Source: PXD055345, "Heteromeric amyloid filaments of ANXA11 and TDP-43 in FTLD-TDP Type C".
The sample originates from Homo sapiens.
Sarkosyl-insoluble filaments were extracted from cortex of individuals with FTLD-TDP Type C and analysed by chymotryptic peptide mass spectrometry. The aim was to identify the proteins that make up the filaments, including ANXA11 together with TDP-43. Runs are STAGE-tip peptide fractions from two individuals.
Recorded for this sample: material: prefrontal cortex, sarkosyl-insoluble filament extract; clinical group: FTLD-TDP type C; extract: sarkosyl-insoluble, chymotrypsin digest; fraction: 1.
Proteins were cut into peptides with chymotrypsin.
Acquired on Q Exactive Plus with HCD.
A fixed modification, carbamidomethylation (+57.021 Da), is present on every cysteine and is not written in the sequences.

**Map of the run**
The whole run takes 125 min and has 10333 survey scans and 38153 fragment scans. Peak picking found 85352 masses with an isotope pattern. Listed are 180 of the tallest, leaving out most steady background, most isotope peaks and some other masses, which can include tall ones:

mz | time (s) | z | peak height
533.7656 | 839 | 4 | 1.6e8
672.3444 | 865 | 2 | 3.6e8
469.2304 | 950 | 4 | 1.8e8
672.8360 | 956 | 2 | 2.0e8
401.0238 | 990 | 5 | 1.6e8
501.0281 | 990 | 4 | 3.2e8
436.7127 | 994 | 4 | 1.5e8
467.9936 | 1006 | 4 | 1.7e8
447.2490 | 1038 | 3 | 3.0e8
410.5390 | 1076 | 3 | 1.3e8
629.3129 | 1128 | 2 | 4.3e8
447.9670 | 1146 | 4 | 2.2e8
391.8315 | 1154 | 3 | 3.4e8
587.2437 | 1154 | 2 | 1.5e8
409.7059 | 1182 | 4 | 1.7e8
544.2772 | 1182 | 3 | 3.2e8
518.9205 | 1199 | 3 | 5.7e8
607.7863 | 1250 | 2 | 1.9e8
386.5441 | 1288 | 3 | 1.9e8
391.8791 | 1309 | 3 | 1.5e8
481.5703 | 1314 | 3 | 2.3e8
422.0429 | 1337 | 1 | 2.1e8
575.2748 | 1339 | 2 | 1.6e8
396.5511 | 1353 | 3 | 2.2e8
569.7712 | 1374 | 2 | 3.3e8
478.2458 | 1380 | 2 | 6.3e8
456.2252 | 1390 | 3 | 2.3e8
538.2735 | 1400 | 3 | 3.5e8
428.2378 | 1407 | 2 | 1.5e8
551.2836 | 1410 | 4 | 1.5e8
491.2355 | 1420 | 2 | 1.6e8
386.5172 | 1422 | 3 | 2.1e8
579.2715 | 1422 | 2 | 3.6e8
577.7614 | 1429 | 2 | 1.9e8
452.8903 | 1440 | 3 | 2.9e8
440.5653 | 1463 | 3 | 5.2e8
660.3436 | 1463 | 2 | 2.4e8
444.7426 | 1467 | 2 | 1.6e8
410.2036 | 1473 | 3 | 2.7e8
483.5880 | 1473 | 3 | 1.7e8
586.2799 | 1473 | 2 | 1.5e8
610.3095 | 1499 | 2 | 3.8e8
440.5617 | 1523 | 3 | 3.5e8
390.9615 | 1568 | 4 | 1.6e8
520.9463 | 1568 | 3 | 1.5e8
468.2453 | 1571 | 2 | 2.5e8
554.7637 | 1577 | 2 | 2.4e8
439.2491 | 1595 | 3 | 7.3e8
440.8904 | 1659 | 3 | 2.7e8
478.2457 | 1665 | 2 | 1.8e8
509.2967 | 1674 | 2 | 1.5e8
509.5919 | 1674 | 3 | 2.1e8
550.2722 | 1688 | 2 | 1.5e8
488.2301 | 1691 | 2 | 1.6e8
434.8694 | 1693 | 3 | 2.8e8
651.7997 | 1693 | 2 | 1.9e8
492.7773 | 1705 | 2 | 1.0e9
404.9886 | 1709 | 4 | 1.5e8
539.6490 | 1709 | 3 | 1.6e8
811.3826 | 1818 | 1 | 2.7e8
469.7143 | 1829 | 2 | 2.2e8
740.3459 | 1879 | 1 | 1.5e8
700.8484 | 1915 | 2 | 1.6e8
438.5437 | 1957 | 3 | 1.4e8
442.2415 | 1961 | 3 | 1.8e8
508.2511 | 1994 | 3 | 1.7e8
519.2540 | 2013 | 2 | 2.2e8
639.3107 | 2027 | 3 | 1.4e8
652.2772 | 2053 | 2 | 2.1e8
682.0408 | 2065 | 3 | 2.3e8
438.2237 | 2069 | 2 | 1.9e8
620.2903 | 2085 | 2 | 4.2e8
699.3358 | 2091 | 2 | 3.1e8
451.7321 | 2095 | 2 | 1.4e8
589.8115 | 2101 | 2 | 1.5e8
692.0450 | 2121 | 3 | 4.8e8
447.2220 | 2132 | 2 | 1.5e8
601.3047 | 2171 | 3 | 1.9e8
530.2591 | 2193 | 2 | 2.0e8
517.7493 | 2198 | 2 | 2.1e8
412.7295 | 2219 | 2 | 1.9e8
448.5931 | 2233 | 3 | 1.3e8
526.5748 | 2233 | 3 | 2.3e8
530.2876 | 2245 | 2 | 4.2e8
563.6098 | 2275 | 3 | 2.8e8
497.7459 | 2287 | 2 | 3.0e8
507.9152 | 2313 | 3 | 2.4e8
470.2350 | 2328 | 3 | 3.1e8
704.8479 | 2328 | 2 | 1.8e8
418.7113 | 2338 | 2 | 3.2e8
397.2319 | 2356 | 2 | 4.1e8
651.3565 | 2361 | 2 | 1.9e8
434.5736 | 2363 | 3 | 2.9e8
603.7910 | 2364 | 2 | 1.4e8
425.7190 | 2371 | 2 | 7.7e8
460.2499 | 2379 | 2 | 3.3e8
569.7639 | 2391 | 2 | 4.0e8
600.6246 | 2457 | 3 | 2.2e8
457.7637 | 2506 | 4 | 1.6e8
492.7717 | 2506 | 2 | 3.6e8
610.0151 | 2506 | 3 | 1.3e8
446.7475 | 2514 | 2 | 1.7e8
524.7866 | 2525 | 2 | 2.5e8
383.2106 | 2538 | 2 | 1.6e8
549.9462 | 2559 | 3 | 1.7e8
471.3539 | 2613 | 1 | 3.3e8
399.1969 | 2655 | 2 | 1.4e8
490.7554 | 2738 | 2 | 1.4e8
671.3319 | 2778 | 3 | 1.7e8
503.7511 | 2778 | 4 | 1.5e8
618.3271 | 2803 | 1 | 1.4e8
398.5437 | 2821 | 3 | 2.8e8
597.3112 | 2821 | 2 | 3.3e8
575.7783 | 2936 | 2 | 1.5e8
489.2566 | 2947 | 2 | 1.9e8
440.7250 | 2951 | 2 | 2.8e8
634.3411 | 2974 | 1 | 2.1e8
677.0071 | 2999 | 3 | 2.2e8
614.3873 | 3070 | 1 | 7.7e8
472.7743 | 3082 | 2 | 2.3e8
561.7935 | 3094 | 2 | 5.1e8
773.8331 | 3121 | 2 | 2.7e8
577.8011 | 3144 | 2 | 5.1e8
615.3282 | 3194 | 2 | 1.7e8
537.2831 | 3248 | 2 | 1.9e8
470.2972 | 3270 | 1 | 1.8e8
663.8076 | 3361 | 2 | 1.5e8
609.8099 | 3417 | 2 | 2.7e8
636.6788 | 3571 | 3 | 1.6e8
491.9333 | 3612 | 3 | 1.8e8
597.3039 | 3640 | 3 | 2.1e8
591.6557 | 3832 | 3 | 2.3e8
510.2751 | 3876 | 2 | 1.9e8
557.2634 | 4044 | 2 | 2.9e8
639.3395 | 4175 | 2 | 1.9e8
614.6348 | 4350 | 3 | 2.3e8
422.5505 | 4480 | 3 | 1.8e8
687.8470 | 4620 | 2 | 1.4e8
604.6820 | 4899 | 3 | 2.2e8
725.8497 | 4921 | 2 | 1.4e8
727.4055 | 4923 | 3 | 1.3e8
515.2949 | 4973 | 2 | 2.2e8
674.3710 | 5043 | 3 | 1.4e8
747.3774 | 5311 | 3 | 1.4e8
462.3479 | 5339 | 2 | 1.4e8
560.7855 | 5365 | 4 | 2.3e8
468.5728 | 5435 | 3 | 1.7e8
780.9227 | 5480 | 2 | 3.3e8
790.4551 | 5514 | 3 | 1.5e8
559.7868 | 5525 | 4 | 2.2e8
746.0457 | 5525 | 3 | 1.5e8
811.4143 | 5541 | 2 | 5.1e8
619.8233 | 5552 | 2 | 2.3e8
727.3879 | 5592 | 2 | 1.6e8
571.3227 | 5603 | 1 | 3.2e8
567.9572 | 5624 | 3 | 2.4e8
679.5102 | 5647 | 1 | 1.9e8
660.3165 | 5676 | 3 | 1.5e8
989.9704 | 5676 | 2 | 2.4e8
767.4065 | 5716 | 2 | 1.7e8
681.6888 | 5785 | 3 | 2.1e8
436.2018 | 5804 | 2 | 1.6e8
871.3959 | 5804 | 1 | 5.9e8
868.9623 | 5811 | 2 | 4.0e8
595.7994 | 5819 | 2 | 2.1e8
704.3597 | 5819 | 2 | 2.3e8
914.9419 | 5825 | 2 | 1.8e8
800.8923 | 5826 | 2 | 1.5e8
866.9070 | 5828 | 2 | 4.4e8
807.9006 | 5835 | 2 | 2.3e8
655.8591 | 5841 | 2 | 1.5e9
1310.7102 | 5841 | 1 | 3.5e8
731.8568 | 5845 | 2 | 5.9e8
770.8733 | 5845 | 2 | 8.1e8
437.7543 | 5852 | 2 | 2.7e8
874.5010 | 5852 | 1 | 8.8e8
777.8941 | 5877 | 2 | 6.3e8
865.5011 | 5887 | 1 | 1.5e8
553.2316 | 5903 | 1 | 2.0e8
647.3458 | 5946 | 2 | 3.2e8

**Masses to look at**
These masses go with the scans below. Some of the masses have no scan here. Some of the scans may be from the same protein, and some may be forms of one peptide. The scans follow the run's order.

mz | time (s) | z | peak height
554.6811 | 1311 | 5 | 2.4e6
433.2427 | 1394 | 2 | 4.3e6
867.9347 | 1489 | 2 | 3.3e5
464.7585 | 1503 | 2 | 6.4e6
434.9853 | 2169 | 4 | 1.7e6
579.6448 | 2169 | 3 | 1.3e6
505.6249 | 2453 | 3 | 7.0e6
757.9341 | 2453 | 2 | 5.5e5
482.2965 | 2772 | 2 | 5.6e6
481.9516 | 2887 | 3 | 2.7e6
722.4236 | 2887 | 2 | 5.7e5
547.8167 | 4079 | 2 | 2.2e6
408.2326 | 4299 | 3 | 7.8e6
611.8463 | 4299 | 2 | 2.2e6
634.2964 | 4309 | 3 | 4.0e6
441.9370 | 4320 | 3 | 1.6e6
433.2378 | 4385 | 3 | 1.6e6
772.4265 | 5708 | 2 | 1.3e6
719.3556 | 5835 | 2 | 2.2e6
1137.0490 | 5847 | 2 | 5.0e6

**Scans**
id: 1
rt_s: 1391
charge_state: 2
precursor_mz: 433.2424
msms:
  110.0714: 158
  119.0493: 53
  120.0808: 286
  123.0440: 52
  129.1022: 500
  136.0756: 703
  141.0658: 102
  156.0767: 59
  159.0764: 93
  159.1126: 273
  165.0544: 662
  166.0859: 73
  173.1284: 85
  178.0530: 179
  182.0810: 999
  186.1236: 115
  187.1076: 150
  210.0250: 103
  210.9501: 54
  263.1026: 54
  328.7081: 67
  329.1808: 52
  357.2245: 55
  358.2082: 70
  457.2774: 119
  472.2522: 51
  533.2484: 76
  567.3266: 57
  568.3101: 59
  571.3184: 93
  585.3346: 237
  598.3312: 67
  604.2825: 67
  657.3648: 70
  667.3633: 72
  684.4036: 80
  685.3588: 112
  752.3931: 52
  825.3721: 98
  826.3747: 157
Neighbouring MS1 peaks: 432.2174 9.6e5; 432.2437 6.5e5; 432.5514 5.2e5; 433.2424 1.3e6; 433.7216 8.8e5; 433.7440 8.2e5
Potential peptides:
  LNKASAVY, strong, 90%
From: Lysophospholipase-like protein 1 (LYPLAL1, Q5VWZ2)
Peak identities:
182.0810: y1
136.0756: Imm-Y
585.3346: b6
684.4036: b7
358.2082: KASA internal
568.3101: b6-NH3
567.3266: b6-H2O
329.1808: ASAV internal
752.3931: y7

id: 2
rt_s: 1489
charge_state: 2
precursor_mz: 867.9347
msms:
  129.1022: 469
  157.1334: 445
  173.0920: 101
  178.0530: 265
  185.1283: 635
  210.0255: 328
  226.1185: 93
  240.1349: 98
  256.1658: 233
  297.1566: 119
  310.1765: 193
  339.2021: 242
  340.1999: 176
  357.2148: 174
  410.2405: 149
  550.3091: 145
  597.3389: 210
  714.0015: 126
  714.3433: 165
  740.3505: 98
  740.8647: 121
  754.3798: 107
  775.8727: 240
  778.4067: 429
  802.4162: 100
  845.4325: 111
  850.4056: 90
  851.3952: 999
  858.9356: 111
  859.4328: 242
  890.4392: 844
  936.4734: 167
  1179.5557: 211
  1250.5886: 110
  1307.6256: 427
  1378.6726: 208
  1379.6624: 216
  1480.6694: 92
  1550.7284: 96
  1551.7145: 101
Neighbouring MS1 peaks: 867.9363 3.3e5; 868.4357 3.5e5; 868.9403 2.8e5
Potential peptides:
  AIATAGANEGTPNKEKY, very strong, 99%
From: Ras-specific guanine nucleotide-releasing factor 1 (RASGRF1, Q13972)
Peak identities:
185.1283: b2
157.1334: a2
778.4067: y6
1307.6256: y12
859.4328: parent-NH3++
339.2021: b4-H2O
775.8727: y15++
256.1658: b3
1179.5557: y10
1378.6726: y13
310.1765: y2
357.2148: b4
936.4734: y8
410.2405: b5-H2O
858.9356: parent-H2O++
1250.5886: y11
173.0920: AT internal
740.3505: y14++
1550.7284: y15

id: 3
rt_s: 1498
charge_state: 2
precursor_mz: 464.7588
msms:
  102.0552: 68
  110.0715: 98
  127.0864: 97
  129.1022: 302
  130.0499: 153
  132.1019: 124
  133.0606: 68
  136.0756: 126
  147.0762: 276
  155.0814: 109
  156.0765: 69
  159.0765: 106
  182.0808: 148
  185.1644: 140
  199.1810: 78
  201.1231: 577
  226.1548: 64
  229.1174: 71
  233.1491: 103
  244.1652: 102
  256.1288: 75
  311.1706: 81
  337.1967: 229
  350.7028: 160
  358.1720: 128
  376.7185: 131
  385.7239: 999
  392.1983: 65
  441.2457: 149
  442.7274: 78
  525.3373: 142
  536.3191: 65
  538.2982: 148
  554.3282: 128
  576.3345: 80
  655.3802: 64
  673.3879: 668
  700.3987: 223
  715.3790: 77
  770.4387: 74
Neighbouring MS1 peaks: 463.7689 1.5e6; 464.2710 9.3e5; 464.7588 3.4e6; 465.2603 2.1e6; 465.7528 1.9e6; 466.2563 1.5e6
Potential peptides:
  TGPPGTGKTL, very strong, 99%
From: Mitochondrial inner membrane m-AAA protease component AFG3L2 (AFG3L2, Q9Y4W6)
Peak identities:
385.7239: y8++
673.3879: y7
337.1967: y7++
441.2457: PGTGK internal
538.2982: PPGTGK internal
376.7185: y8-H2O++
132.1019: y1
155.0814: GP internal
159.0765: b2
233.1491: y2
127.0864: GP-CO internal
576.3345: y6
256.1288: b3
770.4387: y8
655.3802: y7-H2O

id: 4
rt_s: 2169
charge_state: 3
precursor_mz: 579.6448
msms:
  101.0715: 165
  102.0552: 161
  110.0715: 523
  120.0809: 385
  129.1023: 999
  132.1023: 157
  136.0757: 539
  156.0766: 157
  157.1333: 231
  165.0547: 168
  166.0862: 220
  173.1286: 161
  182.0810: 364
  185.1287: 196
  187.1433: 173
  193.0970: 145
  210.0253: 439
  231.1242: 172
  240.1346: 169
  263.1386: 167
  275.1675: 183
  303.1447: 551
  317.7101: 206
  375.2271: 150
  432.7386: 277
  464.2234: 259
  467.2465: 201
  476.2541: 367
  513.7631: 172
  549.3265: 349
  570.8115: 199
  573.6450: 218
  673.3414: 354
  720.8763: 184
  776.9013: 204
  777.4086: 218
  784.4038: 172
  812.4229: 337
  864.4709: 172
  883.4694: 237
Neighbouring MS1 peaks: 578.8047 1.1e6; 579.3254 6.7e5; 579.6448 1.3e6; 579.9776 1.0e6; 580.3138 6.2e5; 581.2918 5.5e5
Potential peptides:
  IAARHLSDSINQKHF, very strong, 99%
From: Mitochondrial inner membrane m-AAA protease component AFG3L2 (AFG3L2, Q9Y4W6)
Peak identities:
303.1447: y2
110.0715: Imm-H
120.0809: Imm-F
476.2541: b9++
673.3414: y5
549.3265: b5
812.4229: y14++
432.7386: b8++
157.1333: a2
166.0862: y1
573.6450: parent-H2O+++
777.4086: y13++ M+1
776.9013: y13++
467.2465: b9-H2O++
185.1287: b2
275.1675: b5++
864.4709: b8
101.0715: Imm-Q
375.2271: b7++

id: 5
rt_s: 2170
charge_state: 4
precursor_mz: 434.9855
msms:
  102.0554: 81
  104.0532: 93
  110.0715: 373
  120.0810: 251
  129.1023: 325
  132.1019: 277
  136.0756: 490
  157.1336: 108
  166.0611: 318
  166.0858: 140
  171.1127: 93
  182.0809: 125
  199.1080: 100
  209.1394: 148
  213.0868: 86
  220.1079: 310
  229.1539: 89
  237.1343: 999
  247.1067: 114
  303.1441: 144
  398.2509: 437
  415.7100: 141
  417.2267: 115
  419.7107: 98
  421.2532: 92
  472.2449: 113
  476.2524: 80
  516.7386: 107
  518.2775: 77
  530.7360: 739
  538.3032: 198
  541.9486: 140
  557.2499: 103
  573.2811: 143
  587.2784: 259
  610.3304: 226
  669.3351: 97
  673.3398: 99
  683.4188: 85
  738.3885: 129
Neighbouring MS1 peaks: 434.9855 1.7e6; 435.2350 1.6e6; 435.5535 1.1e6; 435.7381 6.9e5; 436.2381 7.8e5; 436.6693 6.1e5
Same neutral mass as scan 4, at another charge and at about the same time. Shared peaks include scan 4's b9++, y1, y2 and y5.
Potential peptides:
  IAARHLSDSINQKHF, strong, 90%
From: Mitochondrial inner membrane m-AAA protease component AFG3L2 (AFG3L2, Q9Y4W6)
Peak identities:
110.0715: Imm-H
120.0810: Imm-F
303.1441: y2
541.9486: y14+++
166.0858: y1
157.1336: a2
673.3398: y5
476.2524: b9++

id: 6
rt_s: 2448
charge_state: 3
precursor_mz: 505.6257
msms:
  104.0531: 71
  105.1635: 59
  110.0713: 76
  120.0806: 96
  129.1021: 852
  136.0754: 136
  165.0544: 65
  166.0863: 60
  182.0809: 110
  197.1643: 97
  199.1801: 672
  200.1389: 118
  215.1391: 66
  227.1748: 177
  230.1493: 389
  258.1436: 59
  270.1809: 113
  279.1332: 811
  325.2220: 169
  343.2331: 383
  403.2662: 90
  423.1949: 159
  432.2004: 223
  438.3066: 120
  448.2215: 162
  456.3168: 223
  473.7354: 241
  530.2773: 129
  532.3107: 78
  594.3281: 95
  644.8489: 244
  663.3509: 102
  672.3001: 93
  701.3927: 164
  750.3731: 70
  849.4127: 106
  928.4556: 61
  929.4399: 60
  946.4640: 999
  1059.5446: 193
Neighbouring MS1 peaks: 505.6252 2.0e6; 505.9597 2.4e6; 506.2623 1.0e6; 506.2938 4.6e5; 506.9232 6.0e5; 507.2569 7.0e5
Potential peptides:
  ILTKLPGEMEKQK, very strong, 99%
From: Lysophospholipase-like protein 1 (LYPLAL1, Q5VWZ2)
Peak identities:
946.4640: y8
129.1021: y1-H2O
199.1801: a2
230.1493: TK internal
343.2331: LTK internal
644.8489: y11++
473.7354: y8++
456.3168: b4
1059.5446: y9
227.1748: b2
325.2220: LTK-H2O internal
701.3927: y12++
530.2773: y9++
438.3066: b4-H2O
849.4127: y7
663.3509: y5
594.3281: y10++
672.3001: PGEMEK internal
403.2662: y3
532.3107: y4
104.0531: Imm-M
215.1391: LT internal
928.4556: y8-H2O
929.4399: y8-NH3
258.1436: y2-NH3

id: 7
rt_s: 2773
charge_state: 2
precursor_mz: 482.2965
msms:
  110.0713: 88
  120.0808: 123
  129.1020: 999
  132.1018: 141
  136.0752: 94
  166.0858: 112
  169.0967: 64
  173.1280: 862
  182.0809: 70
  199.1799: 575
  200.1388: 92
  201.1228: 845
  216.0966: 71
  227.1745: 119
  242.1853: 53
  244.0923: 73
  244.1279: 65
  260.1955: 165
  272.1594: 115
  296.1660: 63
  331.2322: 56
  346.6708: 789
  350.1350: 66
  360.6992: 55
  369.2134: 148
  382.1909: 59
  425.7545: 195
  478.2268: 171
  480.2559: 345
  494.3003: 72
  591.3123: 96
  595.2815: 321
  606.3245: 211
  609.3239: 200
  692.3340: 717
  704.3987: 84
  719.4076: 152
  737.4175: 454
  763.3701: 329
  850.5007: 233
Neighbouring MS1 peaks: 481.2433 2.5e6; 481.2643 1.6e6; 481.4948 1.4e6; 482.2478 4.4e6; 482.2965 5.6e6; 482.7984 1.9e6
Potential peptides:
  ILKDYAKL, very strong, 98%
From: Peroxisomal multifunctional enzyme type 2 (HSD17B4, P51659) (or a close relative)
Peak identities:
199.1799: a2
737.4175: y6
850.5007: y7
609.3239: y5
425.7545: y7++
478.2268: KDYA internal
260.1955: y2
719.4076: y6-H2O
369.2134: y6++
132.1018: y1
227.1745: b2
591.3123: y5-H2O
136.0752: Imm-Y
704.3987: b6
494.3003: y4
350.1350: DYA internal
331.2322: y3
360.6992: y6-NH3++
242.1853: y2-H2O

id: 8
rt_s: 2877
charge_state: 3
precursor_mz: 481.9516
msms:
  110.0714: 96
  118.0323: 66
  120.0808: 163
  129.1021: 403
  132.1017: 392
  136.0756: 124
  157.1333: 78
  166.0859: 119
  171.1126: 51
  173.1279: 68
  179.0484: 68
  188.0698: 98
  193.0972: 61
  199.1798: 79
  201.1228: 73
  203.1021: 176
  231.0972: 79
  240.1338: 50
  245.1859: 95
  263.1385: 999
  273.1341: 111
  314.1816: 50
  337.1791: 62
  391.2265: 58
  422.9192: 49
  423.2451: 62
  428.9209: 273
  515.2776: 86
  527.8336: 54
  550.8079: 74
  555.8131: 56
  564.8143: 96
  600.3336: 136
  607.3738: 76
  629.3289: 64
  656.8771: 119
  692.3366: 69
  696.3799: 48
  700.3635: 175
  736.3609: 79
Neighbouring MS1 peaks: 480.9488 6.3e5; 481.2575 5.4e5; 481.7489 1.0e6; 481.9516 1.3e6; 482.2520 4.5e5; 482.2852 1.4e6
Potential peptides:
  TEKKADVEKVALL, very strong, 99%
From: Mitochondrial inner membrane m-AAA protease component AFG3L2 (AFG3L2, Q9Y4W6)
Peak identities:
132.1017: y1
203.1021: a2
600.3336: b11++
656.8771: b12++
564.8143: b10++
245.1859: y2
515.2776: b9++
231.0972: b2
607.3738: y11++
337.1791: b6++
555.8131: b10-H2O++

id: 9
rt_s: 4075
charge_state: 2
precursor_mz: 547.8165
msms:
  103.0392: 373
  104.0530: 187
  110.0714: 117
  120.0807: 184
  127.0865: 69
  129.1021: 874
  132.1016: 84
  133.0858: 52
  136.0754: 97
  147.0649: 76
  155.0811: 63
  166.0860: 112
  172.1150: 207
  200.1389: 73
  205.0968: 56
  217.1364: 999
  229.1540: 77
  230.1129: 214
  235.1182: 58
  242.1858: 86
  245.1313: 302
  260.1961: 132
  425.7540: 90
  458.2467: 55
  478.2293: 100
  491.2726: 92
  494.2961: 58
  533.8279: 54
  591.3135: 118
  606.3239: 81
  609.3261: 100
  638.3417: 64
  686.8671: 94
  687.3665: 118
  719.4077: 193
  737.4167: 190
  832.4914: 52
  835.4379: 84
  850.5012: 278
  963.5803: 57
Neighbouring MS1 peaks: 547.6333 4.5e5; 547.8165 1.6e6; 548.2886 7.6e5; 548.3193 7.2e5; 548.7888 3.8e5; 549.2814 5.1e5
Compared with scan 7, this peptide measures about 131.04 Da heavier. Recurring here: scan 7's y1, y2, y4, y5, y6, y7 and y7++. Shifted by that mass: that scan's b6 to 835.4379 (b7 here).
Potential peptides:
  MILKDYAKL, very strong, 99%
From: Peroxisomal multifunctional enzyme type 2 (HSD17B4, P51659)
Peak identities:
217.1364: a2
245.1313: b2
850.5012: y7
719.4077: y6-H2O
737.4167: y6
104.0530: Imm-M
260.1961: y2
591.3135: y5-H2O
609.3261: y5
478.2293: KDYA internal
136.0754: Imm-Y
425.7540: y7++
242.1858: y2-H2O
835.4379: b7
132.1016: y1
200.1389: AK internal
494.2961: y4
963.5803: y8
832.4914: y7-H2O

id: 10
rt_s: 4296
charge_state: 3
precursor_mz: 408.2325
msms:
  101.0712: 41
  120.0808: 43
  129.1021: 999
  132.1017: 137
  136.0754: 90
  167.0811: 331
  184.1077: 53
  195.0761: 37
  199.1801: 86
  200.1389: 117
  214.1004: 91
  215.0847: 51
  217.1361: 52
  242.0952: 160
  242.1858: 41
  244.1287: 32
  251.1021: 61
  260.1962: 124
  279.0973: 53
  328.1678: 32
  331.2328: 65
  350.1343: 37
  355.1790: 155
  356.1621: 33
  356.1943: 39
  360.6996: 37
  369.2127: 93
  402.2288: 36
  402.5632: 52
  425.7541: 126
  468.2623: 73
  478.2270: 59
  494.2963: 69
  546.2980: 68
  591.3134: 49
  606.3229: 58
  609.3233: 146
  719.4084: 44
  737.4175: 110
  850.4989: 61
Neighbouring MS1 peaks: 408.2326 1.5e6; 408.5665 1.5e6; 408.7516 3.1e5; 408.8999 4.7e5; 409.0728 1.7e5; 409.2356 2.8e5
Compared with scan 9, this peptide measures about 128.06 Da heavier. Recurring here: that scan's y1, y2, y4, y5, y6, y7 and y7++.
Potential peptides:
  QMILKDYAKL, very strong, 99%
From: Peroxisomal multifunctional enzyme type 2 (HSD17B4, P51659)
Peak identities:
242.0952: b2-H2O
355.1790: b3-H2O
609.3233: y5
132.1017: y1
425.7541: y7++
260.1962: y2
200.1389: AK internal
737.4175: y6
369.2127: y6++
136.0754: Imm-Y
468.2623: b4-H2O
494.2963: y4
546.2980: b9++
331.2328: y3
251.1021: DY-CO internal
850.4989: y7
478.2270: KDYA internal
279.0973: DY internal
402.5632: parent-H2O+++ M+1
591.3134: y5-H2O
719.4084: y6-H2O
101.0712: a1
242.1858: y2-H2O
356.1943: b6-H2O++
360.6996: y6-NH3++
350.1343: DYA internal
402.2288: parent-H2O+++
356.1621: b3-NH3
244.1287: KD internal

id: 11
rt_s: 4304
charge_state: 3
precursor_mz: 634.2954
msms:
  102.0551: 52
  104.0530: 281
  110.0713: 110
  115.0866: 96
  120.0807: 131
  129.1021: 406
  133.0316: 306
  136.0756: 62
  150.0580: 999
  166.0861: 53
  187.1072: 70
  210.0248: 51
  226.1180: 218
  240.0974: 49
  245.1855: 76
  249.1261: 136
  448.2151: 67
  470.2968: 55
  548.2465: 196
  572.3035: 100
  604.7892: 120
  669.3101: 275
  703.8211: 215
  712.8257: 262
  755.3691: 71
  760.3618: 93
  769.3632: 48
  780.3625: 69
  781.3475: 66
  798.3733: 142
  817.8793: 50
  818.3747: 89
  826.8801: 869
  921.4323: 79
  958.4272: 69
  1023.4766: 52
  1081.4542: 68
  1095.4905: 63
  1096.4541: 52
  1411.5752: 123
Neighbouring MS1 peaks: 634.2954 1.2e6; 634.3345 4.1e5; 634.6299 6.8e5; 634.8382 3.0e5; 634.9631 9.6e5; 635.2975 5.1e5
Potential peptides:
  KITNDCPEHLESIDVM, very strong, 99%
From: Lysophospholipase-like protein 1 (LYPLAL1, Q5VWZ2)
Peak identities:
150.0580: y1
826.8801: b14++
104.0530: Imm-M
669.3101: b11++
712.8257: b12++
703.8211: b12-H2O++
548.2465: b9++
249.1261: y2
604.7892: b10++
110.0713: Imm-H
572.3035: b5
760.3618: b13-H2O++
818.3747: b14-NH3++
958.4272: b8
1095.4905: b9
102.0551: Imm-E
817.8793: b14-H2O++
769.3632: b13++

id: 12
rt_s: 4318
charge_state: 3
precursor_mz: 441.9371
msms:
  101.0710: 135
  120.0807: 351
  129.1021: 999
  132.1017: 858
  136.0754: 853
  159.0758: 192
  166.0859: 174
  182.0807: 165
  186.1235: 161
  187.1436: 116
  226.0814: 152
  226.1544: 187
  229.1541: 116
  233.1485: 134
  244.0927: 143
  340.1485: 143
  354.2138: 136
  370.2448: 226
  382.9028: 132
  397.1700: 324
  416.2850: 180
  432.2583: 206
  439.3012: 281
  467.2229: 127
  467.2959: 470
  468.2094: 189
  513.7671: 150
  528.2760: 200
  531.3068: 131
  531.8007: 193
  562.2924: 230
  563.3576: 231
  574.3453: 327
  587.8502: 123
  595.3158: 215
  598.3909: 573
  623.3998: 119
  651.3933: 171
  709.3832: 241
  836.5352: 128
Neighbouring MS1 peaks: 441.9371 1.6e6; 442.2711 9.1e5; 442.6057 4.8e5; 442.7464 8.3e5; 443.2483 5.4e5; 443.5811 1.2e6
Potential peptides:
  QDLGAKIPKGAIL, strong, 90%
From: Mitochondrial inner membrane m-AAA protease component AFG3L2 (AFG3L2, Q9Y4W6)
Peak identities:
132.1017: y1
598.3909: y6
467.2959: PKGAI internal
397.1700: b4-NH3
709.3832: b7-NH3
370.2448: LGAK internal
595.3158: b6-H2O
531.8007: b11-NH3++
468.2094: b5-NH3
226.0814: b2-H2O
244.0927: b2
340.1485: b3-NH3
354.2138: PKGA internal
101.0710: a1
531.3068: b11-H2O++
467.2229: b5-H2O
587.8502: b12-H2O++

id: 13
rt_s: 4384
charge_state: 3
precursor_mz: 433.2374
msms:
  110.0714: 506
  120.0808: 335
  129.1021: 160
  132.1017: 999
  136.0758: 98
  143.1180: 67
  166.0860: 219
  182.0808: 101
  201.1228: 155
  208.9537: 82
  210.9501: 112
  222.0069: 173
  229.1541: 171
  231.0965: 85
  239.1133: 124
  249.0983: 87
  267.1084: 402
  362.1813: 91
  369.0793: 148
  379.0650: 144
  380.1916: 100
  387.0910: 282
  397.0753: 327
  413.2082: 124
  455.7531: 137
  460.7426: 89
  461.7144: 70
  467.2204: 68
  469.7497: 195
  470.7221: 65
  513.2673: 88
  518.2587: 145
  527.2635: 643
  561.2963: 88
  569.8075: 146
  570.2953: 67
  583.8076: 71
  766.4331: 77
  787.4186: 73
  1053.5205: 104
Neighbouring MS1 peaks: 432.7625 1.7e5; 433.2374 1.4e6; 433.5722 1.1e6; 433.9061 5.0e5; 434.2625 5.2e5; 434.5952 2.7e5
Potential peptides:
  HELSKTELDIL, very strong, 99%
From: Lysophospholipase-like protein 1 (LYPLAL1, Q5VWZ2)
Peak identities:
132.1017: y1
527.2635: b9++
110.0714: Imm-H
267.1084: b2
469.7497: b8++
201.1228: LS internal
518.2587: b9-H2O++
239.1133: a2
413.2082: b7++
1053.5205: b9
380.1916: b3
362.1813: b3-H2O
460.7426: b8-H2O++
249.0983: b2-H2O
231.0965: TE internal
583.8076: b10++
467.2204: b4

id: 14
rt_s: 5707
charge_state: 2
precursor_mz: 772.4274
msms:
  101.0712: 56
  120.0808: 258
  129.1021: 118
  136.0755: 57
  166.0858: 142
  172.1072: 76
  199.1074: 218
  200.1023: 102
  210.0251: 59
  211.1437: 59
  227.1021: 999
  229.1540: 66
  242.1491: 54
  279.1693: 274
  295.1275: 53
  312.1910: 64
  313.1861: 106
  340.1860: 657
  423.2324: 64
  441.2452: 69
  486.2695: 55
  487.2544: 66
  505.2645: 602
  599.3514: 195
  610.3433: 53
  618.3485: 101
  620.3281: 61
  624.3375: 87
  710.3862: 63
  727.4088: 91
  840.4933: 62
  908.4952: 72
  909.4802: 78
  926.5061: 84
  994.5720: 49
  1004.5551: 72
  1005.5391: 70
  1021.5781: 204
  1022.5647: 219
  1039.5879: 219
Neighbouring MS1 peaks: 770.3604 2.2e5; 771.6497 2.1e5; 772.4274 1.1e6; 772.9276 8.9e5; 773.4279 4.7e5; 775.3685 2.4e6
Potential peptides:
  QALQKSNGVLPELF, very strong, 99%
From: Lysophospholipase-like protein 1 (LYPLAL1, Q5VWZ2)
Peak identities:
227.1021: PE internal
340.1860: LPE internal
505.2645: y4
279.1693: y2
120.0808: Imm-F
1022.5647: b10-NH3
1039.5879: b10
199.1074: PE-CO internal
1021.5781: b10-H2O
166.0858: y1
313.1861: b3
200.1023: b2
618.3485: y5
624.3375: b12-H2O++
926.5061: b9
909.4802: b9-NH3
172.1072: a2
908.4952: b9-H2O
441.2452: b4
487.2544: y4-H2O
423.2324: b4-H2O
211.1437: LP internal
101.0712: a1
242.1491: LQ internal

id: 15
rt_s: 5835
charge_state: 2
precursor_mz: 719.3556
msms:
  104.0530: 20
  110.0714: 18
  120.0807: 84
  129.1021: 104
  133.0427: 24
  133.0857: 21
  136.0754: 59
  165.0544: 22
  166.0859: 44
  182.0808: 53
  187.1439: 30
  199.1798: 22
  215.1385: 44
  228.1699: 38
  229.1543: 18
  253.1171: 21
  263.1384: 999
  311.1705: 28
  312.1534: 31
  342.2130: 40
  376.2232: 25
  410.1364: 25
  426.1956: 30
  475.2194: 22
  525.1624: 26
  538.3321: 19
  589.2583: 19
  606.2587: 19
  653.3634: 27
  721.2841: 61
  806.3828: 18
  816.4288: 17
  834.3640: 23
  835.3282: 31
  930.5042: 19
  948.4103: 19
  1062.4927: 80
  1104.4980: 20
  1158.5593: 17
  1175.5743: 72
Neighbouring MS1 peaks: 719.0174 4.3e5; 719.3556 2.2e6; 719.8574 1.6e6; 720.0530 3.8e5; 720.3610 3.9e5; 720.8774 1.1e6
Potential peptides:
  VKNPVDYMDLPF, very strong, 99%
From: Sorbin and SH3 domain-containing protein 1 (SORBS1, Q9BX66)
Peak identities:
263.1384: y2
120.0807: Imm-F
1062.4927: b9
1175.5743: b10
721.2841: PVDYMD internal
136.0754: Imm-Y
166.0859: y1
342.2130: b3
228.1699: b2
312.1534: PVD internal
426.1956: NPVD internal
311.1705: NPV internal
653.3634: b6
525.1624: DYMD internal
410.1364: DYM internal
376.2232: y3
475.2194: PVDY internal
104.0530: Imm-M
538.3321: b5
606.2587: PVDYM internal
816.4288: b7
1158.5593: b10-NH3

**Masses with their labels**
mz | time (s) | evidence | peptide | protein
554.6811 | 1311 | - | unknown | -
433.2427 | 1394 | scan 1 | LNKASAVY | LYPLAL1
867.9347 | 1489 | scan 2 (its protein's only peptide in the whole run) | AIATAGANEGTPNKEKY | RASGRF1 (rests on one peptide)
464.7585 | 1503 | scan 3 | TGPPGTGKTL | AFG3L2
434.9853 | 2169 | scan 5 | IAARHLSDSINQKHF | AFG3L2
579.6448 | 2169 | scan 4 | IAARHLSDSINQKHF | AFG3L2
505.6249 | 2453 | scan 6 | ILTKLPGEMEKQK | LYPLAL1
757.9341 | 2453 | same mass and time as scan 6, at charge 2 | ILTKLPGEMEKQK | LYPLAL1
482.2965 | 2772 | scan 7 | ILKDYAKL | HSD17B4 (or a close relative)
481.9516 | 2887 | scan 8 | TEKKADVEKVALL | AFG3L2
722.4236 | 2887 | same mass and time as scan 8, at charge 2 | TEKKADVEKVALL | AFG3L2
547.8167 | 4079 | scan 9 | MILKDYAKL | HSD17B4
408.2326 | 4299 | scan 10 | QMILKDYAKL | HSD17B4
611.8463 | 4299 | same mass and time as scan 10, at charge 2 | QMILKDYAKL | HSD17B4
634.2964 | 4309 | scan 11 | KITNDCPEHLESIDVM | LYPLAL1
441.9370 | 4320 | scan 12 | QDLGAKIPKGAIL | AFG3L2
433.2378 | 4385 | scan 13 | HELSKTELDIL | LYPLAL1
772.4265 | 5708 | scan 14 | QALQKSNGVLPELF | LYPLAL1
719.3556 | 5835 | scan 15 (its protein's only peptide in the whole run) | VKNPVDYMDLPF | SORBS1 (rests on one peptide)
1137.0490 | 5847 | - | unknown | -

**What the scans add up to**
- Scans 1, 6, 11, 13 and 14: 5 peptides of Lysophospholipase-like protein 1 (LYPLAL1, Q5VWZ2). These scans cover residues 82-97, 151-172, 211-221 and 225-237 of its 237 residues.
- Scans 3, 4, 5, 8 and 12: 4 peptides of Mitochondrial inner membrane m-AAA protease component AFG3L2 (AFG3L2, Q9Y4W6). These scans cover residues 334-356, 531-545 and 717-729 of its 797 residues.
- Scans 7, 9 and 10: 3 peptides of Peroxisomal multifunctional enzyme type 2 (HSD17B4, P51659). These scans cover residues 727-736 of its 736 residues. 1 of the peptides could also come from a close relative.